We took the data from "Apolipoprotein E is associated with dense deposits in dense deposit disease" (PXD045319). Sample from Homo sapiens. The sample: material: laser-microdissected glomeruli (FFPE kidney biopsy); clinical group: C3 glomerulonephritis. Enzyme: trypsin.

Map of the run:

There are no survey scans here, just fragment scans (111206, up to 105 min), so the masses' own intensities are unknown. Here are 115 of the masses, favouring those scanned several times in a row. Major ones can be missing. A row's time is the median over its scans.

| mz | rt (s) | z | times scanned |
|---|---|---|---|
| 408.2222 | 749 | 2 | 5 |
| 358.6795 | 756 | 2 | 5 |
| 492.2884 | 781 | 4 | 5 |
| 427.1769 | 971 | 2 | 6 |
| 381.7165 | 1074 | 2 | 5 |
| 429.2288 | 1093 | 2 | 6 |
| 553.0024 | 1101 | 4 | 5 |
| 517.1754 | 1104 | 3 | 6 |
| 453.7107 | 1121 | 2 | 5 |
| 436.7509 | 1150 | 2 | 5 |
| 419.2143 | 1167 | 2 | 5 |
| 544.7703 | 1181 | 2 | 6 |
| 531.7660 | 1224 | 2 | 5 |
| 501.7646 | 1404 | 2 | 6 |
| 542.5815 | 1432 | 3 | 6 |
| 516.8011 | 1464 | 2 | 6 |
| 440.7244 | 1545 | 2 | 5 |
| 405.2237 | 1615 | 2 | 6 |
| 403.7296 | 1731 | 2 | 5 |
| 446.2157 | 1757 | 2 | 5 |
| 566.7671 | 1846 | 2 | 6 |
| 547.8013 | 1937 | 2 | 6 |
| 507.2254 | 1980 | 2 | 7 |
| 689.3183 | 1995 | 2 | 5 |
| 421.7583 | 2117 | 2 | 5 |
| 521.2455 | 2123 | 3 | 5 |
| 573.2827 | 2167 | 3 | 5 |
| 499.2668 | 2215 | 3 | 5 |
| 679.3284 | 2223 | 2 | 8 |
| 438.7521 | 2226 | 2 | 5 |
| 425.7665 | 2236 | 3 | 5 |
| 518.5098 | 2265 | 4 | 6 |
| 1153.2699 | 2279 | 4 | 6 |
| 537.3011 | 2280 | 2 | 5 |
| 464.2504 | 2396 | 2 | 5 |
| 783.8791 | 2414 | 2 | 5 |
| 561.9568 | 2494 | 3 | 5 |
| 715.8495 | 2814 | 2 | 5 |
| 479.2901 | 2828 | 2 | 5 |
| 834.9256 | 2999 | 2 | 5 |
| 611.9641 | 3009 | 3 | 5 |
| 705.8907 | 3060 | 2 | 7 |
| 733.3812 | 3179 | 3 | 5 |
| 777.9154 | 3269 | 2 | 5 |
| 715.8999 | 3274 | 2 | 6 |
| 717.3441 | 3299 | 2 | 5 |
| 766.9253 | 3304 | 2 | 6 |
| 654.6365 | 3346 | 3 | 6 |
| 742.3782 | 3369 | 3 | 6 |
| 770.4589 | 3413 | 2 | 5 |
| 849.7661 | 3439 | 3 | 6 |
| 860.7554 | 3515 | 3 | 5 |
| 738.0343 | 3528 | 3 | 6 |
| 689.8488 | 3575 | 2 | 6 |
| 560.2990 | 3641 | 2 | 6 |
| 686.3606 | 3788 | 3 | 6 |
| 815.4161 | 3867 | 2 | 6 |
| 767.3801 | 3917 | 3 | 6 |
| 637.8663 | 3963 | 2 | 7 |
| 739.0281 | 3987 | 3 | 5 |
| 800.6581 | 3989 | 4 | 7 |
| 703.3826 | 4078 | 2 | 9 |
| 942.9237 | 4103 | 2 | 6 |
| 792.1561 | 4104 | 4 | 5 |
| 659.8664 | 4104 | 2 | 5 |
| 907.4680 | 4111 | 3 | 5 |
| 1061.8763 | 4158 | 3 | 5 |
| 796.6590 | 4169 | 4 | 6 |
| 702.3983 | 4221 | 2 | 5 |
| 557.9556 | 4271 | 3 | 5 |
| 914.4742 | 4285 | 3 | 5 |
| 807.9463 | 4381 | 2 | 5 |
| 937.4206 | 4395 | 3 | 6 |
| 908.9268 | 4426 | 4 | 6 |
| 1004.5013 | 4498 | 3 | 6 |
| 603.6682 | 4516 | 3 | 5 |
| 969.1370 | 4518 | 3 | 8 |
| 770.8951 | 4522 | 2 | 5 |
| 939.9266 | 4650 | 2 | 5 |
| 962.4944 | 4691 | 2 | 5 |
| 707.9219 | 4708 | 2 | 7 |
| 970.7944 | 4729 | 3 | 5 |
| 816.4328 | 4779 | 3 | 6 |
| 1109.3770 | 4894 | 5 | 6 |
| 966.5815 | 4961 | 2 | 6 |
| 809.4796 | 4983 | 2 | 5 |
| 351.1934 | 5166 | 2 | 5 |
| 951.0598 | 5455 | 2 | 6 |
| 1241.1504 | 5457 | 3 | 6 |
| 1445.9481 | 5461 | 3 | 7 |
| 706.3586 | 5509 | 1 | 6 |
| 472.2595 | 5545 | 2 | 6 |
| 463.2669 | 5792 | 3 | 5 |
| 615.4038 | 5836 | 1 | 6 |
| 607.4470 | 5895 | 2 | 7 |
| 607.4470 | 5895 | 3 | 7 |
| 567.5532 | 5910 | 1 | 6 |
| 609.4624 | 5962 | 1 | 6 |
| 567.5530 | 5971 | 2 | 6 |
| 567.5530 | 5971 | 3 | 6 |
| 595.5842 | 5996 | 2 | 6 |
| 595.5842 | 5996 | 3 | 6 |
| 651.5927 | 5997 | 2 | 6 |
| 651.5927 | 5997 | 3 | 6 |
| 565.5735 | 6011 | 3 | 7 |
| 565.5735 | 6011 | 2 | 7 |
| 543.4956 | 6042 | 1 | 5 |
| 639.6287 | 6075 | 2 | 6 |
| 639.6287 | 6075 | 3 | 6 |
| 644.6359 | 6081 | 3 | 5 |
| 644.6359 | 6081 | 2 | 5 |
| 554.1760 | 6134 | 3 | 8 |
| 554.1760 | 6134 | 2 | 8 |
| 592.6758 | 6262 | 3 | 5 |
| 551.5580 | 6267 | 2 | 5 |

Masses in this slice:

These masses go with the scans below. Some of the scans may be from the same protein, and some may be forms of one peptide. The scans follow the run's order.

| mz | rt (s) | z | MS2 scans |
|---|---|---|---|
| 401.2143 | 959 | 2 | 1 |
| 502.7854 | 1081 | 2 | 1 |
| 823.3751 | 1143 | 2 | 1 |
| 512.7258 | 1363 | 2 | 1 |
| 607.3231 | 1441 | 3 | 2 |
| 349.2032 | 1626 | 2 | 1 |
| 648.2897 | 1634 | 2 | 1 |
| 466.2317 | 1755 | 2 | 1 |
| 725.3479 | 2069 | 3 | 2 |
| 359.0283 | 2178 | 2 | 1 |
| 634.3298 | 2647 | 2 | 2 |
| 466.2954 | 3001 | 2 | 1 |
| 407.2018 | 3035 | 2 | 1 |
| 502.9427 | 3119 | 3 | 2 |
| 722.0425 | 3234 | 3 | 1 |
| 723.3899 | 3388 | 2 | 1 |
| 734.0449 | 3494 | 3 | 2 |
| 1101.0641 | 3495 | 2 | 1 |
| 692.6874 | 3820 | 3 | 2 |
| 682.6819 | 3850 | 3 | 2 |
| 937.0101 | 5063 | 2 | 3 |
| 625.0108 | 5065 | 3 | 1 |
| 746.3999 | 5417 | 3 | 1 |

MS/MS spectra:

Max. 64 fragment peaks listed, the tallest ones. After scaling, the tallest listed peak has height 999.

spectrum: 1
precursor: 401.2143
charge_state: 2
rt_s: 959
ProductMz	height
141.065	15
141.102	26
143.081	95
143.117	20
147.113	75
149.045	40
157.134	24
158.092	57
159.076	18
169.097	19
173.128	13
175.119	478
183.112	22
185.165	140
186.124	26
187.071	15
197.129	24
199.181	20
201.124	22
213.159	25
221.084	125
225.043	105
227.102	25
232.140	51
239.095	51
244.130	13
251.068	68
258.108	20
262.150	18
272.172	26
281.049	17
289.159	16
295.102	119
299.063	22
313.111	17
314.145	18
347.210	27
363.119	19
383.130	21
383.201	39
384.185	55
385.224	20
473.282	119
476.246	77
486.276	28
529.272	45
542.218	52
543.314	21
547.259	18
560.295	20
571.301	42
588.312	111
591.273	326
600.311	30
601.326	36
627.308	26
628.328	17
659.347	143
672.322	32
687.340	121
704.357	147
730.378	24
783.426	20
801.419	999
Peak identities:
- 175.119: y1+ +R
- 289.159: y2+ +N
- 473.282: y4+ +AL
- 588.312: y5+ +D
- 659.347: y6+ +A
- 730.378: y7+ +A
- 143.081: b2+ +AA
- 627.308: b7+
- 158.092: y1-NH3+
- 186.124: a3+
- 801.419: precursor+
- 258.108: int AAD
Best candidate: AAADALNR
Assignment confidence: high, 99%
Could also be: none

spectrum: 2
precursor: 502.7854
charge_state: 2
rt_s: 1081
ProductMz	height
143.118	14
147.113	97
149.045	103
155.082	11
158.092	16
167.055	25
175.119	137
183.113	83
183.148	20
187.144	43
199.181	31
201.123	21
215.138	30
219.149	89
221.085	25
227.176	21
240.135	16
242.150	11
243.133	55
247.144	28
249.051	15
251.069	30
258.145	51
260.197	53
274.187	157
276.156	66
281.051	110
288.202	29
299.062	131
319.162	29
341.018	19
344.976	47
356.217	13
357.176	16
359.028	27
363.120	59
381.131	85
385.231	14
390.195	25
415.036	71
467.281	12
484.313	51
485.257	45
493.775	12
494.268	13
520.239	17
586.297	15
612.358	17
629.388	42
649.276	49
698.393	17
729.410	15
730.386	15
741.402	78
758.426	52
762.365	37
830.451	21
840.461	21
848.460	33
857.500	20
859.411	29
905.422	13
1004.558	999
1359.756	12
Peak identities:
- 175.119: y1+ +R
- 629.388: y5+
- 758.426: y6+ +E
- 857.500: y7+ +V
- 247.144: b2+ +FV
- 830.451: b7+
- 158.092: y1-NH3+
- 385.231: y3-NH3+
- 612.358: y5-NH3+
- 741.402: y6-NH3+
- 840.461: y7-NH3+
- 219.149: a2+
- 493.775: precursor-H2O++
- 494.268: precursor-NH3++
- 1004.558: precursor+
Best candidate: FVEQVARR
Assignment confidence: fairly high, 95%
Could also be: none

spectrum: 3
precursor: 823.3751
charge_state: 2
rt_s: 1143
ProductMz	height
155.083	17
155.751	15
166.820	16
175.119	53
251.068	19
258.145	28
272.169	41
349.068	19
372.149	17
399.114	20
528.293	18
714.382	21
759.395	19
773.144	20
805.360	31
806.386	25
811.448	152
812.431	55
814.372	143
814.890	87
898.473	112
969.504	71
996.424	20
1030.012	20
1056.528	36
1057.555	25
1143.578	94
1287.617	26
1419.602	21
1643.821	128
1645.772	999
Peak identities:
- 175.119: y1+ +R
- 272.169: y2+ +P
- 528.293: y5+ +QGA
- 714.382: y7+ +SV
- 811.448: y8+ +P
- 898.473: y9+ +S
- 969.504: y10+ +A
- 1056.528: y11+ +S
- 1143.578: y12+ +S
- 1287.617: y14+ +GS
- 399.114: b4-NH3+
- 814.372: precursor-H2O++
Best candidate: QDDGSSSASPSVQGAPR
Assignment confidence: high, 99%
Could also be: none

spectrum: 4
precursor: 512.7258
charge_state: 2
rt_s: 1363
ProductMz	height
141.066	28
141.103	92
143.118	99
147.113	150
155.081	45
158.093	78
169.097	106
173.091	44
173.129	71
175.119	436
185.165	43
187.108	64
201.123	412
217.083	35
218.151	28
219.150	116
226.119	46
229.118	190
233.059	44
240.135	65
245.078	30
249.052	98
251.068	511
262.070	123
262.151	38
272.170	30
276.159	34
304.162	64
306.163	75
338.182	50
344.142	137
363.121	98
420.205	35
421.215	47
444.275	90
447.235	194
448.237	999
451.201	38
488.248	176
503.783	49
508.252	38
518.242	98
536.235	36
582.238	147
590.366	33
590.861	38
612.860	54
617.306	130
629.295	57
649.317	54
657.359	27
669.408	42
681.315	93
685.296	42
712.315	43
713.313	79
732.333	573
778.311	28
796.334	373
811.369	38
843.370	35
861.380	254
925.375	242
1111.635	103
Peak identities:
- 175.119: y1+ +R
- 304.162: y2+ +E
- 451.201: y3+ +M(+15.99)
- 582.238: y4+ +M
- 796.334: y6+ +DV
- 925.375: y7+ +E
- 229.118: b2+ +VE
- 344.142: b3+ +D
- 158.093: y1-NH3+
- 518.242: y4-CH4SO+
- 617.306: y5-CH4SO+
- 732.333: y6-CH4SO+
- 861.380: y7-CH4SO+
- 201.123: a2+
Best candidate: VEDVMM(+15.99)ER
Assignment confidence: medium, 75%
Could also be: VEDVM(+15.99)MER (very low, 20%)
Localization is not certain.

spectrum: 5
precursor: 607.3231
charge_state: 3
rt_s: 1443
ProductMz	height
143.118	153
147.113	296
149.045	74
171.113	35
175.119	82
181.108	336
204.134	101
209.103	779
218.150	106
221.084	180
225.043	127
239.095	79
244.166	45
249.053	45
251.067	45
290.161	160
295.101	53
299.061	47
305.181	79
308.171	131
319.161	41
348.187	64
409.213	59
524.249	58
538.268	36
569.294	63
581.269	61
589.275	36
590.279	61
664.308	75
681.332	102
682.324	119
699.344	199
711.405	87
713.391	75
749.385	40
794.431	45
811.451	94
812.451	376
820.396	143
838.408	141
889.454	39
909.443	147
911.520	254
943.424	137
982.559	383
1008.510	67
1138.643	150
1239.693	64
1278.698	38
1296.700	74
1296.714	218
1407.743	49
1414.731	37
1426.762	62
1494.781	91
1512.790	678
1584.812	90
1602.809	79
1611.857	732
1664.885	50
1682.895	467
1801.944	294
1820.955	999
Peak identities:
- 147.113: y1+ +K
- 218.150: y2+ +A
- 305.181: y3+ +S
- 569.294: y5+ +YT
- 1138.643: y10+
- 1239.693: y11+ +T
- 1296.714: y12+ +G
- 1512.790: y14+ +SE
- 1611.857: y15+ +V
- 1682.895: y16+ +A
- 209.103: b2+ +HA
- 308.171: b3+ +V
- 524.249: b5+ +SE
- 581.269: b6+ +G
- 1414.731: b13+
- 1602.809: b15+ +TS
- 1278.698: y12-H2O+
- 1407.743: y13-H2O+
- 1494.781: y14-H2O+
- 1664.885: y16-H2O+
- 290.161: b3-H2O+
- 664.308: b7-H2O+
- 749.385: b14-H2O++
- 1584.812: b15-H2O+
- 181.108: a2+
- 171.113: int AV
- 143.118: Imm-K(ac)
Best candidate: HAVSEGTKAVTK(+42.01)YTSAK
Assignment confidence: low, 55%
Could also be: HAVSEGTK(+42.01)AVTKYTSAK (very low, 25%)
Localization is not certain.

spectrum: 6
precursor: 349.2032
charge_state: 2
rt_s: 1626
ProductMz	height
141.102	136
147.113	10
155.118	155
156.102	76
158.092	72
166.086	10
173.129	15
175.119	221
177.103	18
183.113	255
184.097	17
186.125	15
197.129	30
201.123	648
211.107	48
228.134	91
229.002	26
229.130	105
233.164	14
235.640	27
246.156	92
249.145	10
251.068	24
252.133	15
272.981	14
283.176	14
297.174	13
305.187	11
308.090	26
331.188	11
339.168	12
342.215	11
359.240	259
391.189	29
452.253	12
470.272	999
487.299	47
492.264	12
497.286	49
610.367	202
Peak identities:
- 175.119: y1+ +R
- 246.156: y2+ +A
- 359.240: y3+ +I
- 487.299: y5+ +GA
- 211.107: b2+ +D(-18.01)I
- 339.168: b4+ +GA
- 452.253: b5+ +I
- 158.092: y1-NH3+
- 229.130: y2-NH3+
- 342.215: y3-NH3+
- 470.272: y5-NH3+
- 235.640: y5-NH3++
- 183.113: a2+
Best candidate: D(-18.01)IGAIAR
Assignment confidence: low, 45%
Could also be: D(-18.01)LGALAR (low, 45%)
The sequence fits with Ile and with Leu.

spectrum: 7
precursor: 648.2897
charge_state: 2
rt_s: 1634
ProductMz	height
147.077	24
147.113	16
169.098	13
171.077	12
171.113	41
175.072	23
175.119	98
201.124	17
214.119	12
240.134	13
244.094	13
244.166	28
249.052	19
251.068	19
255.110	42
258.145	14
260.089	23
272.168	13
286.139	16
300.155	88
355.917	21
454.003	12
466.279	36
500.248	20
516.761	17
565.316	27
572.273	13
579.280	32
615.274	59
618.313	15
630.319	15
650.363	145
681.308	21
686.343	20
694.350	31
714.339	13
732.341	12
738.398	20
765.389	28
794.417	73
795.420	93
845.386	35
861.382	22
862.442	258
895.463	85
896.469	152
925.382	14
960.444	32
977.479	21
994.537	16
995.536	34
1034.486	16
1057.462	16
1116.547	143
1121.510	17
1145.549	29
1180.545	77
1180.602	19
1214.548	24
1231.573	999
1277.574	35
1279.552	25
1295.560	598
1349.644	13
Peak identities:
- 175.119: y1+ +R
- 681.308: y5+
- 925.382: y7+ +ED
- 1180.545: y9+ +RV
- 500.248: b4+
- 615.274: b5+ +D
- 714.339: b6+ +V
- 845.386: b7+ +M
- 732.341: y6-CH4SO+
- 861.382: y7-CH4SO+
- 960.444: y8-CH4SO+
- 1116.547: y9-CH4SO+
- 255.110: b2-NH3+
- 1057.462: b9-CH4SO+
Best candidate: DRVEDVMM(+15.99)ER
Assignment confidence: low, 55%
Could also be: DRVEDVM(+15.99)MER (very low, 35%)
Localization is not certain.
Apparently also in the isolation window: LGEVTGSPSPPPR, 2+, precursor 647.34. Ions: b2+ 171.113, b3+ 300.155, y4+ 466.279, y6+ 650.363, y8+ 794.417, y9+ 895.463, y10+ 994.537, y12+ 1180.602

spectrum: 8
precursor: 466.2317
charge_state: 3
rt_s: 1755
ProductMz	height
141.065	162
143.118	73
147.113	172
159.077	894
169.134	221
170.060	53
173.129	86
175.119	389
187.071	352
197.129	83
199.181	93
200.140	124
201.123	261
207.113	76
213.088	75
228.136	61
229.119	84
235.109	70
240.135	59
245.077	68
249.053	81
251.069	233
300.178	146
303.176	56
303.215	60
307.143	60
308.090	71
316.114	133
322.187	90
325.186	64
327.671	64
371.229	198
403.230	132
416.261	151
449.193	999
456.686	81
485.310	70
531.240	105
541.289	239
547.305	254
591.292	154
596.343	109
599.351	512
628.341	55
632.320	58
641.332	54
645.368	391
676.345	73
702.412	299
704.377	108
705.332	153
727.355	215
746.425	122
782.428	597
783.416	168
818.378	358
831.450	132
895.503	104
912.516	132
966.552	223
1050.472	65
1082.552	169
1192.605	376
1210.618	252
Peak identities:
- 147.113: y1+ +K
- 303.215: y2+ +R
- 645.368: y5+ +NLD
- 782.428: y6+ +H
- 895.503: y7+ +L
- 966.552: y8+ +A
- 541.289: y9++ +D
- 1210.618: y10+ +E
- 641.332: y11++ +A
- 187.071: b2+ +DA
- 316.114: b3+ +E
- 628.341: y5-NH3+
- 1192.605: y10-H2O+
- 632.320: y11-H2O++
- 159.077: a2+
- 322.187: int ALH
Best candidate: DAEDALHNLDRK
Assignment confidence: high, 99%
Could also be: none

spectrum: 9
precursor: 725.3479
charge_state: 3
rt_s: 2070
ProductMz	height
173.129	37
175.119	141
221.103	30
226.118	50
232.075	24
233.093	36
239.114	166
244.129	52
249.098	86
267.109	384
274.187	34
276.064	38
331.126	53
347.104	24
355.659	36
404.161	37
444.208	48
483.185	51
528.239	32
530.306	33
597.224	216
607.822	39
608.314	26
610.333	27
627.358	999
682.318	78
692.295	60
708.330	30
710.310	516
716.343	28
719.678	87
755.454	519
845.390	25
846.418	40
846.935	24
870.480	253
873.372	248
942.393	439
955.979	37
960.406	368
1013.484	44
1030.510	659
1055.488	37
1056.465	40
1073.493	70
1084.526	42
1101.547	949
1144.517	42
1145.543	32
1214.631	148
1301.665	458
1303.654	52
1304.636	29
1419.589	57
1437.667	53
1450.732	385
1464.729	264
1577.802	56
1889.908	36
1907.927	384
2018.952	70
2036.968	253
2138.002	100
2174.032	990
Peak identities:
- 175.119: y1+ +R
- 274.187: y2+ +V
- 530.306: y4+ +QQ
- 627.358: y5+ +P
- 755.454: y6+ +K
- 870.480: y7+ +D
- 1030.510: y8+ +C(+57.02)
- 1101.547: y9+ +A
- 1214.631: y10+ +I
- 607.822: y10++
- 1301.665: y11+ +S
- 1464.729: y12+ +Y
- 1577.802: y13+ +L
- 1907.927: y16+ +SEN
- 2036.968: y17+ +E
- 267.109: b2+ +HE
- 483.185: b4+ +SE
- 597.224: b5+ +N
- 710.310: b6+ +L
- 355.659: b6++
- 873.372: b7+ +Y
- 960.406: b8+ +S
- 1073.493: b9+ +I
- 1144.517: b10+ +A
- 1419.589: b12+ +C(+57.02)D
- 610.333: y5-NH3+
- 1013.484: y8-NH3+
- 1084.526: y9-NH3+
- 1889.908: y16-H2O+
- 2018.952: y17-H2O+
- 249.098: b2-H2O+
- 233.093: b4-H2O++
- 692.295: b6-H2O+
- 942.393: b8-H2O+
- 1055.488: b9-H2O+
- 1056.465: b9-NH3+
- 528.239: b9-H2O++
- 239.114: a2+
- 682.318: a6+
- 719.678: precursor-NH3+++
- 2174.032: precursor+
- 226.118: int PQ
- 232.075: int AC(+57.02)
- 244.129: int DK
- 276.064: int C(+57.02)D
- 331.126: int SEN
- 347.104: int AC(+57.02)D
- 404.161: int C(+57.02)DK
- 444.208: int SENL
Best candidate: HESENLYSIAC(+57.02)DKPQQVR
Assignment confidence: high, 99%
Could also be: none

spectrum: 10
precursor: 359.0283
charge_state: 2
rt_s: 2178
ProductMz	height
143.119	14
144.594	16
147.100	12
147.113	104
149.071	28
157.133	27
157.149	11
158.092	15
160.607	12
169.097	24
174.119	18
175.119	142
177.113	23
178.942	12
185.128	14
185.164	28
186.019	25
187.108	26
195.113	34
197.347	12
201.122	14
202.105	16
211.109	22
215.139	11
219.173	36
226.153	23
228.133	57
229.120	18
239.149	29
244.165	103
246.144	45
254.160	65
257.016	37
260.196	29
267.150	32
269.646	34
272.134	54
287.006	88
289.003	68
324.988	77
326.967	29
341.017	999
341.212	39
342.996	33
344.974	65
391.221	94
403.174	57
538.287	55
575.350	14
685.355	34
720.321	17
Peak identities: no ion series assigned
Best candidate: unidentified

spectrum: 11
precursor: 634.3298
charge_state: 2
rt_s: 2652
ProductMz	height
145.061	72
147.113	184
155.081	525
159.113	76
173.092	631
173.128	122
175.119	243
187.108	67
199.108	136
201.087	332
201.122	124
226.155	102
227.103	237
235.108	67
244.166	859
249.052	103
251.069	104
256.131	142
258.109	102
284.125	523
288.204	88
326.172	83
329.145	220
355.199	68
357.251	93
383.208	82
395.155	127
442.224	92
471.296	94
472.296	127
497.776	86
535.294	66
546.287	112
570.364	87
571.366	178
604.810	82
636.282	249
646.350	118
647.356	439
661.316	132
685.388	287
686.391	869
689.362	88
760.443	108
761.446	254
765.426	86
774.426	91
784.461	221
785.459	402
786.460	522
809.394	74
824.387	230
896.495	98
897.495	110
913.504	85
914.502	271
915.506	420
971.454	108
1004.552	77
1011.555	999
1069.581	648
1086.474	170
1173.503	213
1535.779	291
Peak identities:
- 147.113: y1+ +K
- 244.166: y2+ +P
- 357.251: y3+ +L
- 471.296: y4+ +N
- 570.364: y5+ +V
- 685.388: y6+ +D
- 784.461: y7+ +V
- 913.504: y8+ +E
- 201.087: b2+ +AE
- 258.109: b3+ +G
- 226.155: y2-H2O+
- 173.092: a2+
- 284.125: int EGP
- 326.172: int PEV
- 329.145: int DVN
Best candidate: AEGPEVDVNLPK
Assignment confidence: high, 99%
Could also be: none

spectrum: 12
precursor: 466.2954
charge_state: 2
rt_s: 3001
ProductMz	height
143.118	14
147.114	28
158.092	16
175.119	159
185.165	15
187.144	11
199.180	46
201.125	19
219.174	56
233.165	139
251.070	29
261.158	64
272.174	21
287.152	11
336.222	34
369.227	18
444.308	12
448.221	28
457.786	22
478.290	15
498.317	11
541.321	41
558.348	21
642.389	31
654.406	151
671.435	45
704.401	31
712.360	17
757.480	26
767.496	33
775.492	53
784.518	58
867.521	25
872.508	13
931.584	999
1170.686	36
Peak identities:
- 175.119: y1+ +R
- 444.308: y3+ +LR
- 558.348: y4+ +N
- 671.435: y5+ +L
- 336.222: y5++
- 784.518: y6+ +L
- 261.158: b2+ +FL
- 757.480: b6+
- 158.092: y1-NH3+
- 541.321: y4-NH3+
- 654.406: y5-NH3+
- 767.496: y6-NH3+
- 233.165: a2+
- 457.786: precursor-NH3++
- 931.584: precursor+
Best candidate: FLLNLRR
Assignment confidence: high, 99%
Could also be: none

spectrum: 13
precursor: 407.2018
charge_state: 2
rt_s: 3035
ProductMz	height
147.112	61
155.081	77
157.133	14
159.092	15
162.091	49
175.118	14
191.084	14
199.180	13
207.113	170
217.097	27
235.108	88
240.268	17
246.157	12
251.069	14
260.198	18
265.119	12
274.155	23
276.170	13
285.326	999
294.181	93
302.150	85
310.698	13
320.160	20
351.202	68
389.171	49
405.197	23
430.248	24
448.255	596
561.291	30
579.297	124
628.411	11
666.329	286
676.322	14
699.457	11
Peak identities:
- 147.112: y1+ +K
- 294.181: y2+ +F
- 351.202: y3+ +G
- 448.255: y4+ +P
- 579.297: y5+ +M
- 666.329: y6+ +S
- 235.108: b2+ +FS
- 276.170: y2-H2O+
- 430.248: y4-H2O+
- 217.097: b2-H2O+
- 207.113: a2+
- 155.081: int PG
- 302.150: int PGF
Best candidate: FSMPGFK
Assignment confidence: high, 99%
Could also be: none

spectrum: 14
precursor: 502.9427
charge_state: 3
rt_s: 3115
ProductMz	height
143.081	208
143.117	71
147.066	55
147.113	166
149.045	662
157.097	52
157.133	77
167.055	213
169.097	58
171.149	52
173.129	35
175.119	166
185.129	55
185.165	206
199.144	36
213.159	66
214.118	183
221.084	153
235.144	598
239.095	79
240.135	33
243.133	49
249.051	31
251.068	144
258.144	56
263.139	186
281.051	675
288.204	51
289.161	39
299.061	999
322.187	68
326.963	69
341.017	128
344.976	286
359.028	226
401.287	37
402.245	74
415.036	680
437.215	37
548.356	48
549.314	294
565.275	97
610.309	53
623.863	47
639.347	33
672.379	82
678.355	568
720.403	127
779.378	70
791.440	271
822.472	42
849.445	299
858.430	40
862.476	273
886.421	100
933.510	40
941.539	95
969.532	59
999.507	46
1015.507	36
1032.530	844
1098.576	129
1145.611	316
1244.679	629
Peak identities:
- 147.113: y1+ +K
- 779.378: y6+
- 1032.530: y8+ +PR
- 1145.611: y9+ +L
- 1244.679: y10+ +V
- 672.379: y11++ +V
- 263.139: b2+ +YV
- 258.144: y2-H2O+
- 1015.507: y8-NH3+
- 235.144: a2+
- 610.309: int PRPVC(+57.02)
Best candidate: YVVLPRPVC(+57.02)FEK
Assignment confidence: high, 99%
Could also be: none
Apparently also in the isolation window: GVEGDFLIR, 2+, precursor 503.27. Ions: b2+ 157.097, y1+ 175.119, y2+ 288.204, y3+ 401.287, y4+ 548.356, y6+ 720.403, y7+ 849.445

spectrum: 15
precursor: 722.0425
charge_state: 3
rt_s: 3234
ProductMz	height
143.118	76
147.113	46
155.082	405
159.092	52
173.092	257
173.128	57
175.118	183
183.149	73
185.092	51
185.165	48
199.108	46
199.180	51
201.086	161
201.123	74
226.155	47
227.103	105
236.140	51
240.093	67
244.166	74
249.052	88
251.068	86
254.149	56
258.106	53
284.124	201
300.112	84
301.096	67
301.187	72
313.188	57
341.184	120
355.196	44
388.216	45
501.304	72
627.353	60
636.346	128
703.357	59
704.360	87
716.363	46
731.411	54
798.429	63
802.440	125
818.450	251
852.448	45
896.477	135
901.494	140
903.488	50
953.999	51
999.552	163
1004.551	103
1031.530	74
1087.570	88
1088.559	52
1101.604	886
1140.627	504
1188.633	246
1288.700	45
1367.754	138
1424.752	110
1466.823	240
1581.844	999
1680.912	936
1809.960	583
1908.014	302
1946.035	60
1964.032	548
Relative to scan 11, this peptide measures about 896.46 Da heavier. Shared peaks include that scan's b2+, b3+, y1+ and y2+. Shifted by that mass: scan 11's y4+ to 1367.754 (y13+ here), y5+ to 1466.823 (y14+ here), y6+ to 1581.844 (y15+ here), y7+ to 1680.912 (y16+ here), y8+ to 1809.960 (y17+ here).
Peak identities:
- 147.113: y1+ +K
- 244.166: y2+ +P
- 301.187: y3+ +G
- 388.216: y4+ +S
- 501.304: y5+ +I
- 1140.627: y11+
- 627.353: y12++ +L
- 1367.754: y13+ +N
- 1466.823: y14+ +V
- 1581.844: y15+ +D
- 1680.912: y16+ +V
- 1809.960: y17+ +E
- 953.999: y18++ +P
- 1964.032: y19+ +G
- 201.086: b2+ +AE
- 258.106: b3+ +G
- 226.155: y2-H2O+
- 896.477: y17-H2O++
- 1946.035: y19-H2O+
- 173.092: a2+
- 716.363: precursor-NH3+++
- 155.082: int GP
- 173.128: int IS-CO
- 199.108: int PE-CO
- 201.123: int IS
- 227.103: int PE
- 284.124: int EGP
- 355.196: int ISGP
Best candidate: AEGPEVDVNLPK(+14.02)ADVDISGPK
Assignment confidence: medium, 70%
Could also be: AEGPEVDVNLPKAD(+14.02)VDISGPK (very low, 5%); AEGPEVDVNLPKADVD(+14.02)ISGPK (very low, 5%)
Localization is not certain.

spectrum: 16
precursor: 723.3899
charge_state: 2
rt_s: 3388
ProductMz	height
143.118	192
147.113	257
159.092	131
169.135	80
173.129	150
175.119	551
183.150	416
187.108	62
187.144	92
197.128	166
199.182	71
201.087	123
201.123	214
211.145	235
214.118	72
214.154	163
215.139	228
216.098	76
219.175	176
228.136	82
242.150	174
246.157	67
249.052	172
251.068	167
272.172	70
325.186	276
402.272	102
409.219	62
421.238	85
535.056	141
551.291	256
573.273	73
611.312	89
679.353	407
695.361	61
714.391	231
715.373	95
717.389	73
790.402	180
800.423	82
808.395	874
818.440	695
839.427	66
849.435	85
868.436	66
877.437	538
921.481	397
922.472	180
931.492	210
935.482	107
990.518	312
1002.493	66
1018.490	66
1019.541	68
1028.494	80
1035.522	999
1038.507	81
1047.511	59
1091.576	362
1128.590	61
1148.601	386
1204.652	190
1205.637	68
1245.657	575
Peak identities:
- 175.119: y1+ +R
- 246.157: y2+ +A
- 409.219: y3+ +Y
- 551.291: y5+ +AA
- 679.353: y6+ +Q
- 808.395: y7+ +E
- 921.481: y8+ +L
- 1035.522: y9+ +N
- 1148.601: y10+ +L
- 1245.657: y11+ +P
- 201.123: b2+ +LS
- 1018.490: y9-NH3+
- 173.129: a2+
- 714.391: precursor-H2O++
- 183.150: int PL-CO
- 211.145: int PL
- 228.136: int LN
- 325.186: int PLN
Best candidate: LSPLNLEQAAYAR
Assignment confidence: high, 99%
Could also be: none

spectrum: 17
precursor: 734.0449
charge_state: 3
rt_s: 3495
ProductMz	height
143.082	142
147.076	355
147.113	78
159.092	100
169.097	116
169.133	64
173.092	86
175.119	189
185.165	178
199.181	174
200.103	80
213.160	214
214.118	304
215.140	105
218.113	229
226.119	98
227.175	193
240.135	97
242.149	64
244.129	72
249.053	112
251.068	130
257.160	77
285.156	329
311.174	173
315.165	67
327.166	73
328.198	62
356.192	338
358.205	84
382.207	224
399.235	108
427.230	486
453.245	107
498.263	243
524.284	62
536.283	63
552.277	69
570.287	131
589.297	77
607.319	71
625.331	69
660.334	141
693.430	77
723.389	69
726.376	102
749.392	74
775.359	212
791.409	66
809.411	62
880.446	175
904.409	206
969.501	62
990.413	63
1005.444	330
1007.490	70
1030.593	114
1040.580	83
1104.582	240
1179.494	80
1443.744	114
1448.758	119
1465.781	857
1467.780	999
Peak identities:
- 175.119: y1+ +R
- 143.082: b2+ +AA
- 214.118: b3+ +A
- 285.156: b4+ +A
- 356.192: b5+ +A
- 427.230: b6+ +A
- 257.160: a4+
- 328.198: a5+
- 399.235: a6+
Best candidate: AAAAAAGAGPEMVRGQVFDVGPR selected as M+2
Assignment confidence: low, 50%
Could also be: none

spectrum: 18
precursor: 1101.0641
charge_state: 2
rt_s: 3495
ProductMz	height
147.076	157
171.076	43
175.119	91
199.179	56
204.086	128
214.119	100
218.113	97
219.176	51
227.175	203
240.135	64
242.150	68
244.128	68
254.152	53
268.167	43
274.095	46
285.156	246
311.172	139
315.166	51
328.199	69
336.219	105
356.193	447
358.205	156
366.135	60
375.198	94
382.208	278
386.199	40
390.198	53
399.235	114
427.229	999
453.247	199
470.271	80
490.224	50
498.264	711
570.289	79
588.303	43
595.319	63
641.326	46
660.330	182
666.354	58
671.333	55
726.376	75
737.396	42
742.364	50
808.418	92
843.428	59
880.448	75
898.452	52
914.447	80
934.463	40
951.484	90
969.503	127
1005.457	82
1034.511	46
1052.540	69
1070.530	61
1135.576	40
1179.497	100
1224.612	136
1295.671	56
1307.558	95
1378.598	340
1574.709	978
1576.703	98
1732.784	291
Peak identities:
- 175.119: y1+ +R
- 214.119: b3+ +AAA
- 285.156: b4+ +A
- 356.193: b5+ +A
- 427.229: b6+ +A
- 1224.612: b14+
- 641.326: b15++ +G
- 328.199: a5+
- 399.235: a6+
- 254.152: int VGP
Best candidate: AAAAAAGAGPEMVRGQVFDVGPR selected as M+3
Assignment confidence: low, 60%
Could also be: none

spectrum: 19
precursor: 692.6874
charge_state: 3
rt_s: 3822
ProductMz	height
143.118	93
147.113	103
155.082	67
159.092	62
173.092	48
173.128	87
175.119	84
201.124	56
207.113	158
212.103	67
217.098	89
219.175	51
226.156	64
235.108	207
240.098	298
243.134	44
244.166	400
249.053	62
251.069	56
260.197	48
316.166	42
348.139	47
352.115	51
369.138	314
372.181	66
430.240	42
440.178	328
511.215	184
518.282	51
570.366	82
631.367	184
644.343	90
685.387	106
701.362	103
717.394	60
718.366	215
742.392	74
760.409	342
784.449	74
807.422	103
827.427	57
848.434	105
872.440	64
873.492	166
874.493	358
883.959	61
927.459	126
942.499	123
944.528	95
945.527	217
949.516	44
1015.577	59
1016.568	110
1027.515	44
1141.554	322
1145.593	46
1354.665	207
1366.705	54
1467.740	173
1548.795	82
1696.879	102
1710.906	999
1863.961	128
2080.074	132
Peak identities:
- 147.113: y1+ +K
- 244.166: y2+ +P
- 570.366: y5+ +VNL
- 685.387: y6+ +D
- 784.449: y7+ +V
- 1710.906: y16+
- 235.108: b2+ +FS
- 226.156: y2-H2O+
- 217.098: b2-H2O+
- 348.139: b3-H2O+
- 207.113: a2+
Best candidate: FSMPGFK(+14.02)GEGPE(+14.02)VDVNLPK
Assignment confidence: very low, 15%
Could also be: FSMPGFK(+14.02)GE(+14.02)GPEVDVNLPK (very low, 15%)
Localization is not certain.

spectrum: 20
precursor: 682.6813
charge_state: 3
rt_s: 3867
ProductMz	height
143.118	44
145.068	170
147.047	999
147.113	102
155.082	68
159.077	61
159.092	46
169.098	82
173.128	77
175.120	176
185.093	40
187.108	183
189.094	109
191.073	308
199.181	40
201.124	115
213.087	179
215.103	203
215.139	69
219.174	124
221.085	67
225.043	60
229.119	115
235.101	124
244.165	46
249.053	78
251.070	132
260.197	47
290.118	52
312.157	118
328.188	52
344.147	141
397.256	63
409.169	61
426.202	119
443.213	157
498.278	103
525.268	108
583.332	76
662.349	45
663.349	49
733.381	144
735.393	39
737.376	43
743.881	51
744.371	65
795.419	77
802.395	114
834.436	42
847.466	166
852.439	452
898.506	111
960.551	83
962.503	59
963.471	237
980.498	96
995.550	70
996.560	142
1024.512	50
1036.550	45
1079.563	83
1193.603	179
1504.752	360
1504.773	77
Peak identities:
- 147.113: y1+ +K
- 260.197: y2+ +L
- 397.256: y3+ +H
- 583.332: y4+ +W
- 795.419: y6+ +PD
- 852.439: y7+ +G
- 980.498: y8+ +Q
- 1079.563: y9+ +V
- 1193.603: y10+ +N
- 1504.752: y13+ +PDV
- 215.103: b2+ +VD
- 328.188: b3+ +I
- 443.213: b4+ +D
- 834.436: y7-H2O+
- 963.471: y8-NH3+
- 743.881: y13-H2O++
- 744.371: y13-NH3++
- 187.108: a2+
- 312.157: int DVP
- 344.147: int DID
- 426.202: int PDVN
- 525.268: int PDVNV
- 159.092: Imm-W
Best candidate: VDIDVPDVNVQGPDWHLK
Assignment confidence: high, 99%
Could also be: none

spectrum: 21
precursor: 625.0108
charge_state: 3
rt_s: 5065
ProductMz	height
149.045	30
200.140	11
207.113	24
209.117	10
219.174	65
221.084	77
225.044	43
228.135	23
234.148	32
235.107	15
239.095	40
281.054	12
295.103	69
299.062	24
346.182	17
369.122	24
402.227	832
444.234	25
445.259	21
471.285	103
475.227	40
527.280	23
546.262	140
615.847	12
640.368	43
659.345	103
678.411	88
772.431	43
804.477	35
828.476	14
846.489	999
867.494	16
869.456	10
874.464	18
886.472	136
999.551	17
Peak identities:
- 346.182: y3+ +NGR
- 475.227: y4+ +E
- 546.262: y5+ +A
- 659.345: y6+ +L
- 772.431: y7+ +L
- 886.472: y8+ +N
- 999.551: y9+ +I
- 235.107: b2+ +FS
- 874.464: b8+
- 207.113: a2+
Best candidate: FSPLTTNLINLLAENGR
Assignment confidence: high, 99%
Could also be: none

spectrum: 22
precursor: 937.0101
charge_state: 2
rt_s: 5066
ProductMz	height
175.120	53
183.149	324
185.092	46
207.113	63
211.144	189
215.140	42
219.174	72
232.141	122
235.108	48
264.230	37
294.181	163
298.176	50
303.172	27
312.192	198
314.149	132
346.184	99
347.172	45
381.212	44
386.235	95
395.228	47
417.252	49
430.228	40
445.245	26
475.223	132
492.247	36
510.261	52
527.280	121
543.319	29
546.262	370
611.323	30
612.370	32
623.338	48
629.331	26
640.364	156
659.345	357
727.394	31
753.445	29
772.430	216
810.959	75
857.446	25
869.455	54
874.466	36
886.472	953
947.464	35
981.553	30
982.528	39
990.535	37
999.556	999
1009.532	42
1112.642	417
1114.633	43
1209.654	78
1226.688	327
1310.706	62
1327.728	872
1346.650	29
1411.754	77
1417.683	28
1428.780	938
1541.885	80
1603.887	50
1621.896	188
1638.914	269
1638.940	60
The same neutral mass as scan 21, in a different charge state and at about the same time. Recurring here: that scan's b8+, y3+, y4+, y5+, y6+, y7+, y8+ and y9+.
Peak identities:
- 175.120: y1+ +R
- 232.141: y2+ +G
- 346.184: y3+ +N
- 475.223: y4+ +E
- 546.262: y5+ +A
- 659.345: y6+ +L
- 772.430: y7+ +L
- 886.472: y8+ +N
- 999.556: y9+ +I
- 1112.642: y10+ +L
- 1226.688: y11+ +N
- 1327.728: y12+ +T
- 1428.780: y13+ +T
- 1638.914: y15+ +PL
- 235.108: b2+ +FS
- 445.245: b4+ +PL
- 874.466: b8+
- 869.455: y8-NH3+
- 981.553: y9-H2O+
- 982.528: y9-NH3+
- 1209.654: y11-NH3+
- 1310.706: y12-NH3+
- 1411.754: y13-NH3+
- 1621.896: y15-NH3+
- 810.959: y15-H2O++
- 314.149: b3-H2O+
- 629.331: b6-H2O+
- 857.446: b8-NH3+
- 207.113: a2+
- 417.252: a4+
- 183.149: int PL-CO
- 185.092: int SP
- 211.144: int PL
- 215.140: int LT
- 294.181: int PLT-H2O
- 298.176: int SPL
- 312.192: int PLT
- 430.228: int LTTN
- 527.280: int PLTTN
- 640.364: int PLTTNL
Best candidate: FSPLTTNLINLLAENGR
Assignment confidence: high, 99%
Could also be: none

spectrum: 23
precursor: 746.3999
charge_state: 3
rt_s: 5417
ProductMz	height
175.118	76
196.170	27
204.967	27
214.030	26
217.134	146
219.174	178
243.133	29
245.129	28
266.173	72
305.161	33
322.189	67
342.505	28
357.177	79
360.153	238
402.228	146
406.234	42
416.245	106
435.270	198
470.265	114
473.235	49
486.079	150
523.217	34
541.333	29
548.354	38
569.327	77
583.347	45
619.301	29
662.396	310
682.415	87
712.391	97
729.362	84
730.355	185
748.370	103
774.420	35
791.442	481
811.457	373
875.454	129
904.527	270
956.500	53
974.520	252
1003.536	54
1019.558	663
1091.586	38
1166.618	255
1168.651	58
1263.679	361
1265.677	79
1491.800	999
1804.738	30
Peak identities:
- 175.118: y1+ +R
- 322.189: y2+ +F
- 435.270: y3+ +I
- 548.354: y4+ +I
- 662.396: y5+ +N
- 791.442: y6+ +E
- 904.527: y7+ +L
- 1019.558: y8+ +D
- 1166.618: y9+ +F
- 1263.679: y10+ +P
- 569.327: b6+
- 682.415: b7+ +I
- 811.457: b8+ +E
- 974.520: b9+ +Y
- 305.161: y2-NH3+
- 266.173: y4-NH3++
- 774.420: y6-NH3+
- 956.500: b9-H2O+
- 541.333: a6+
- 217.134: int PF-CO
- 243.133: int IE
- 245.129: int PF
- 357.177: int LEN
- 360.153: int PFD
- 523.217: int YPFD
- 583.347: int PTTGII
Best candidate: VPTTGIIEYPFDLENIIFR
Assignment confidence: high, 99%
Could also be: none

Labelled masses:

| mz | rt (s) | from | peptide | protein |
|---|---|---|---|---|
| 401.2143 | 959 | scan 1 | AAADALNR | MAP6 |
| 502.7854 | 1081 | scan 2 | FVEQVARR | COL6A2 |
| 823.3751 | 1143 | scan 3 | QDDGSSSASPSVQGAPR | WASH6P |
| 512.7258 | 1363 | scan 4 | VEDVMM(+15.99)ER (site uncertain) | LAMB1 |
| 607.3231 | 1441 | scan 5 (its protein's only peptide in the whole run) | HAVSEGTKAVTK(+42.01)YTSAK (uncertain) | H2BC12 (or a close relative), if the peptide is right (rests on one peptide) |
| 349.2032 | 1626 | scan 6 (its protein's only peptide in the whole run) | D(-18.01)IGAIAR (I or L uncertain) | CXCR3 (or a close relative) (rests on one peptide) |
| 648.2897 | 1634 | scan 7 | DRVEDVMM(+15.99)ER (site uncertain) | LAMB1 |
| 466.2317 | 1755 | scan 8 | DAEDALHNLDRK | SRSF10 |
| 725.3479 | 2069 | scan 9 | HESENLYSIAC(+57.02)DKPQQVR | COL6A2 |
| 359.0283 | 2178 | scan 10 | unknown | - |
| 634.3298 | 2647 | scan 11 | AEGPEVDVNLPK | AHNAK |
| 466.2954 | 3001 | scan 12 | FLLNLRR | MYO1C |
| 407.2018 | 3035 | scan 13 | FSMPGFK | AHNAK |
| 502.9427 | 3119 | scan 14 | YVVLPRPVC(+57.02)FEK | LAMB1 |
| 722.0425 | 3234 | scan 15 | AEGPEVDVNLPK(+14.02)ADVDISGPK (site uncertain) | AHNAK |
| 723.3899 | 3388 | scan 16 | LSPLNLEQAAYAR | MYO1C |
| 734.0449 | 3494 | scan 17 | AAAAAAGAGPEMVRGQVFDVGPR selected as M+2 (only a guess) | MAPK1, if the peptide is right |
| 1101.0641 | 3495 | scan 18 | AAAAAAGAGPEMVRGQVFDVGPR selected as M+3 (uncertain) | MAPK1, if the peptide is right |
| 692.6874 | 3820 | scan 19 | FSMPGFK(+14.02)GEGPE(+14.02)VDVNLPK (only a guess) | AHNAK, if the peptide is right |
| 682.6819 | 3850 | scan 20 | VDIDVPDVNVQGPDWHLK | AHNAK |
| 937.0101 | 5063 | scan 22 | FSPLTTNLINLLAENGR | ATP5PO |
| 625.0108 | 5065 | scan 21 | FSPLTTNLINLLAENGR | ATP5PO |
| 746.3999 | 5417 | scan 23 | VPTTGIIEYPFDLENIIFR | GNA11 (or a close relative) |

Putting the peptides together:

- Scans 2 and 9: 2 peptides of Collagen alpha-2(VI) chain (COL6A2, P12110). These scans cover residues 767-784 and 855-862 of its 1019 residues.
- Scans 4, 7 and 14: 3 peptides of Laminin subunit beta-1 (LAMB1, P07942). These scans cover residues 663-674 and 1354-1363 of its 1786 residues.
- Scans 11, 13, 15 and 20: 4 peptides of Neuroblast differentiation-associated protein AHNAK (AHNAK, Q09666). These scans cover residues 764-784, 885-891 and 2876-2893 of its 5890 residues. Scan 19 may belong here too.
- Scans 12 and 16: 2 peptides of Unconventional myosin-Ic (MYO1C, O00159). These scans cover residues 366-378 and 816-822 of its 1063 residues.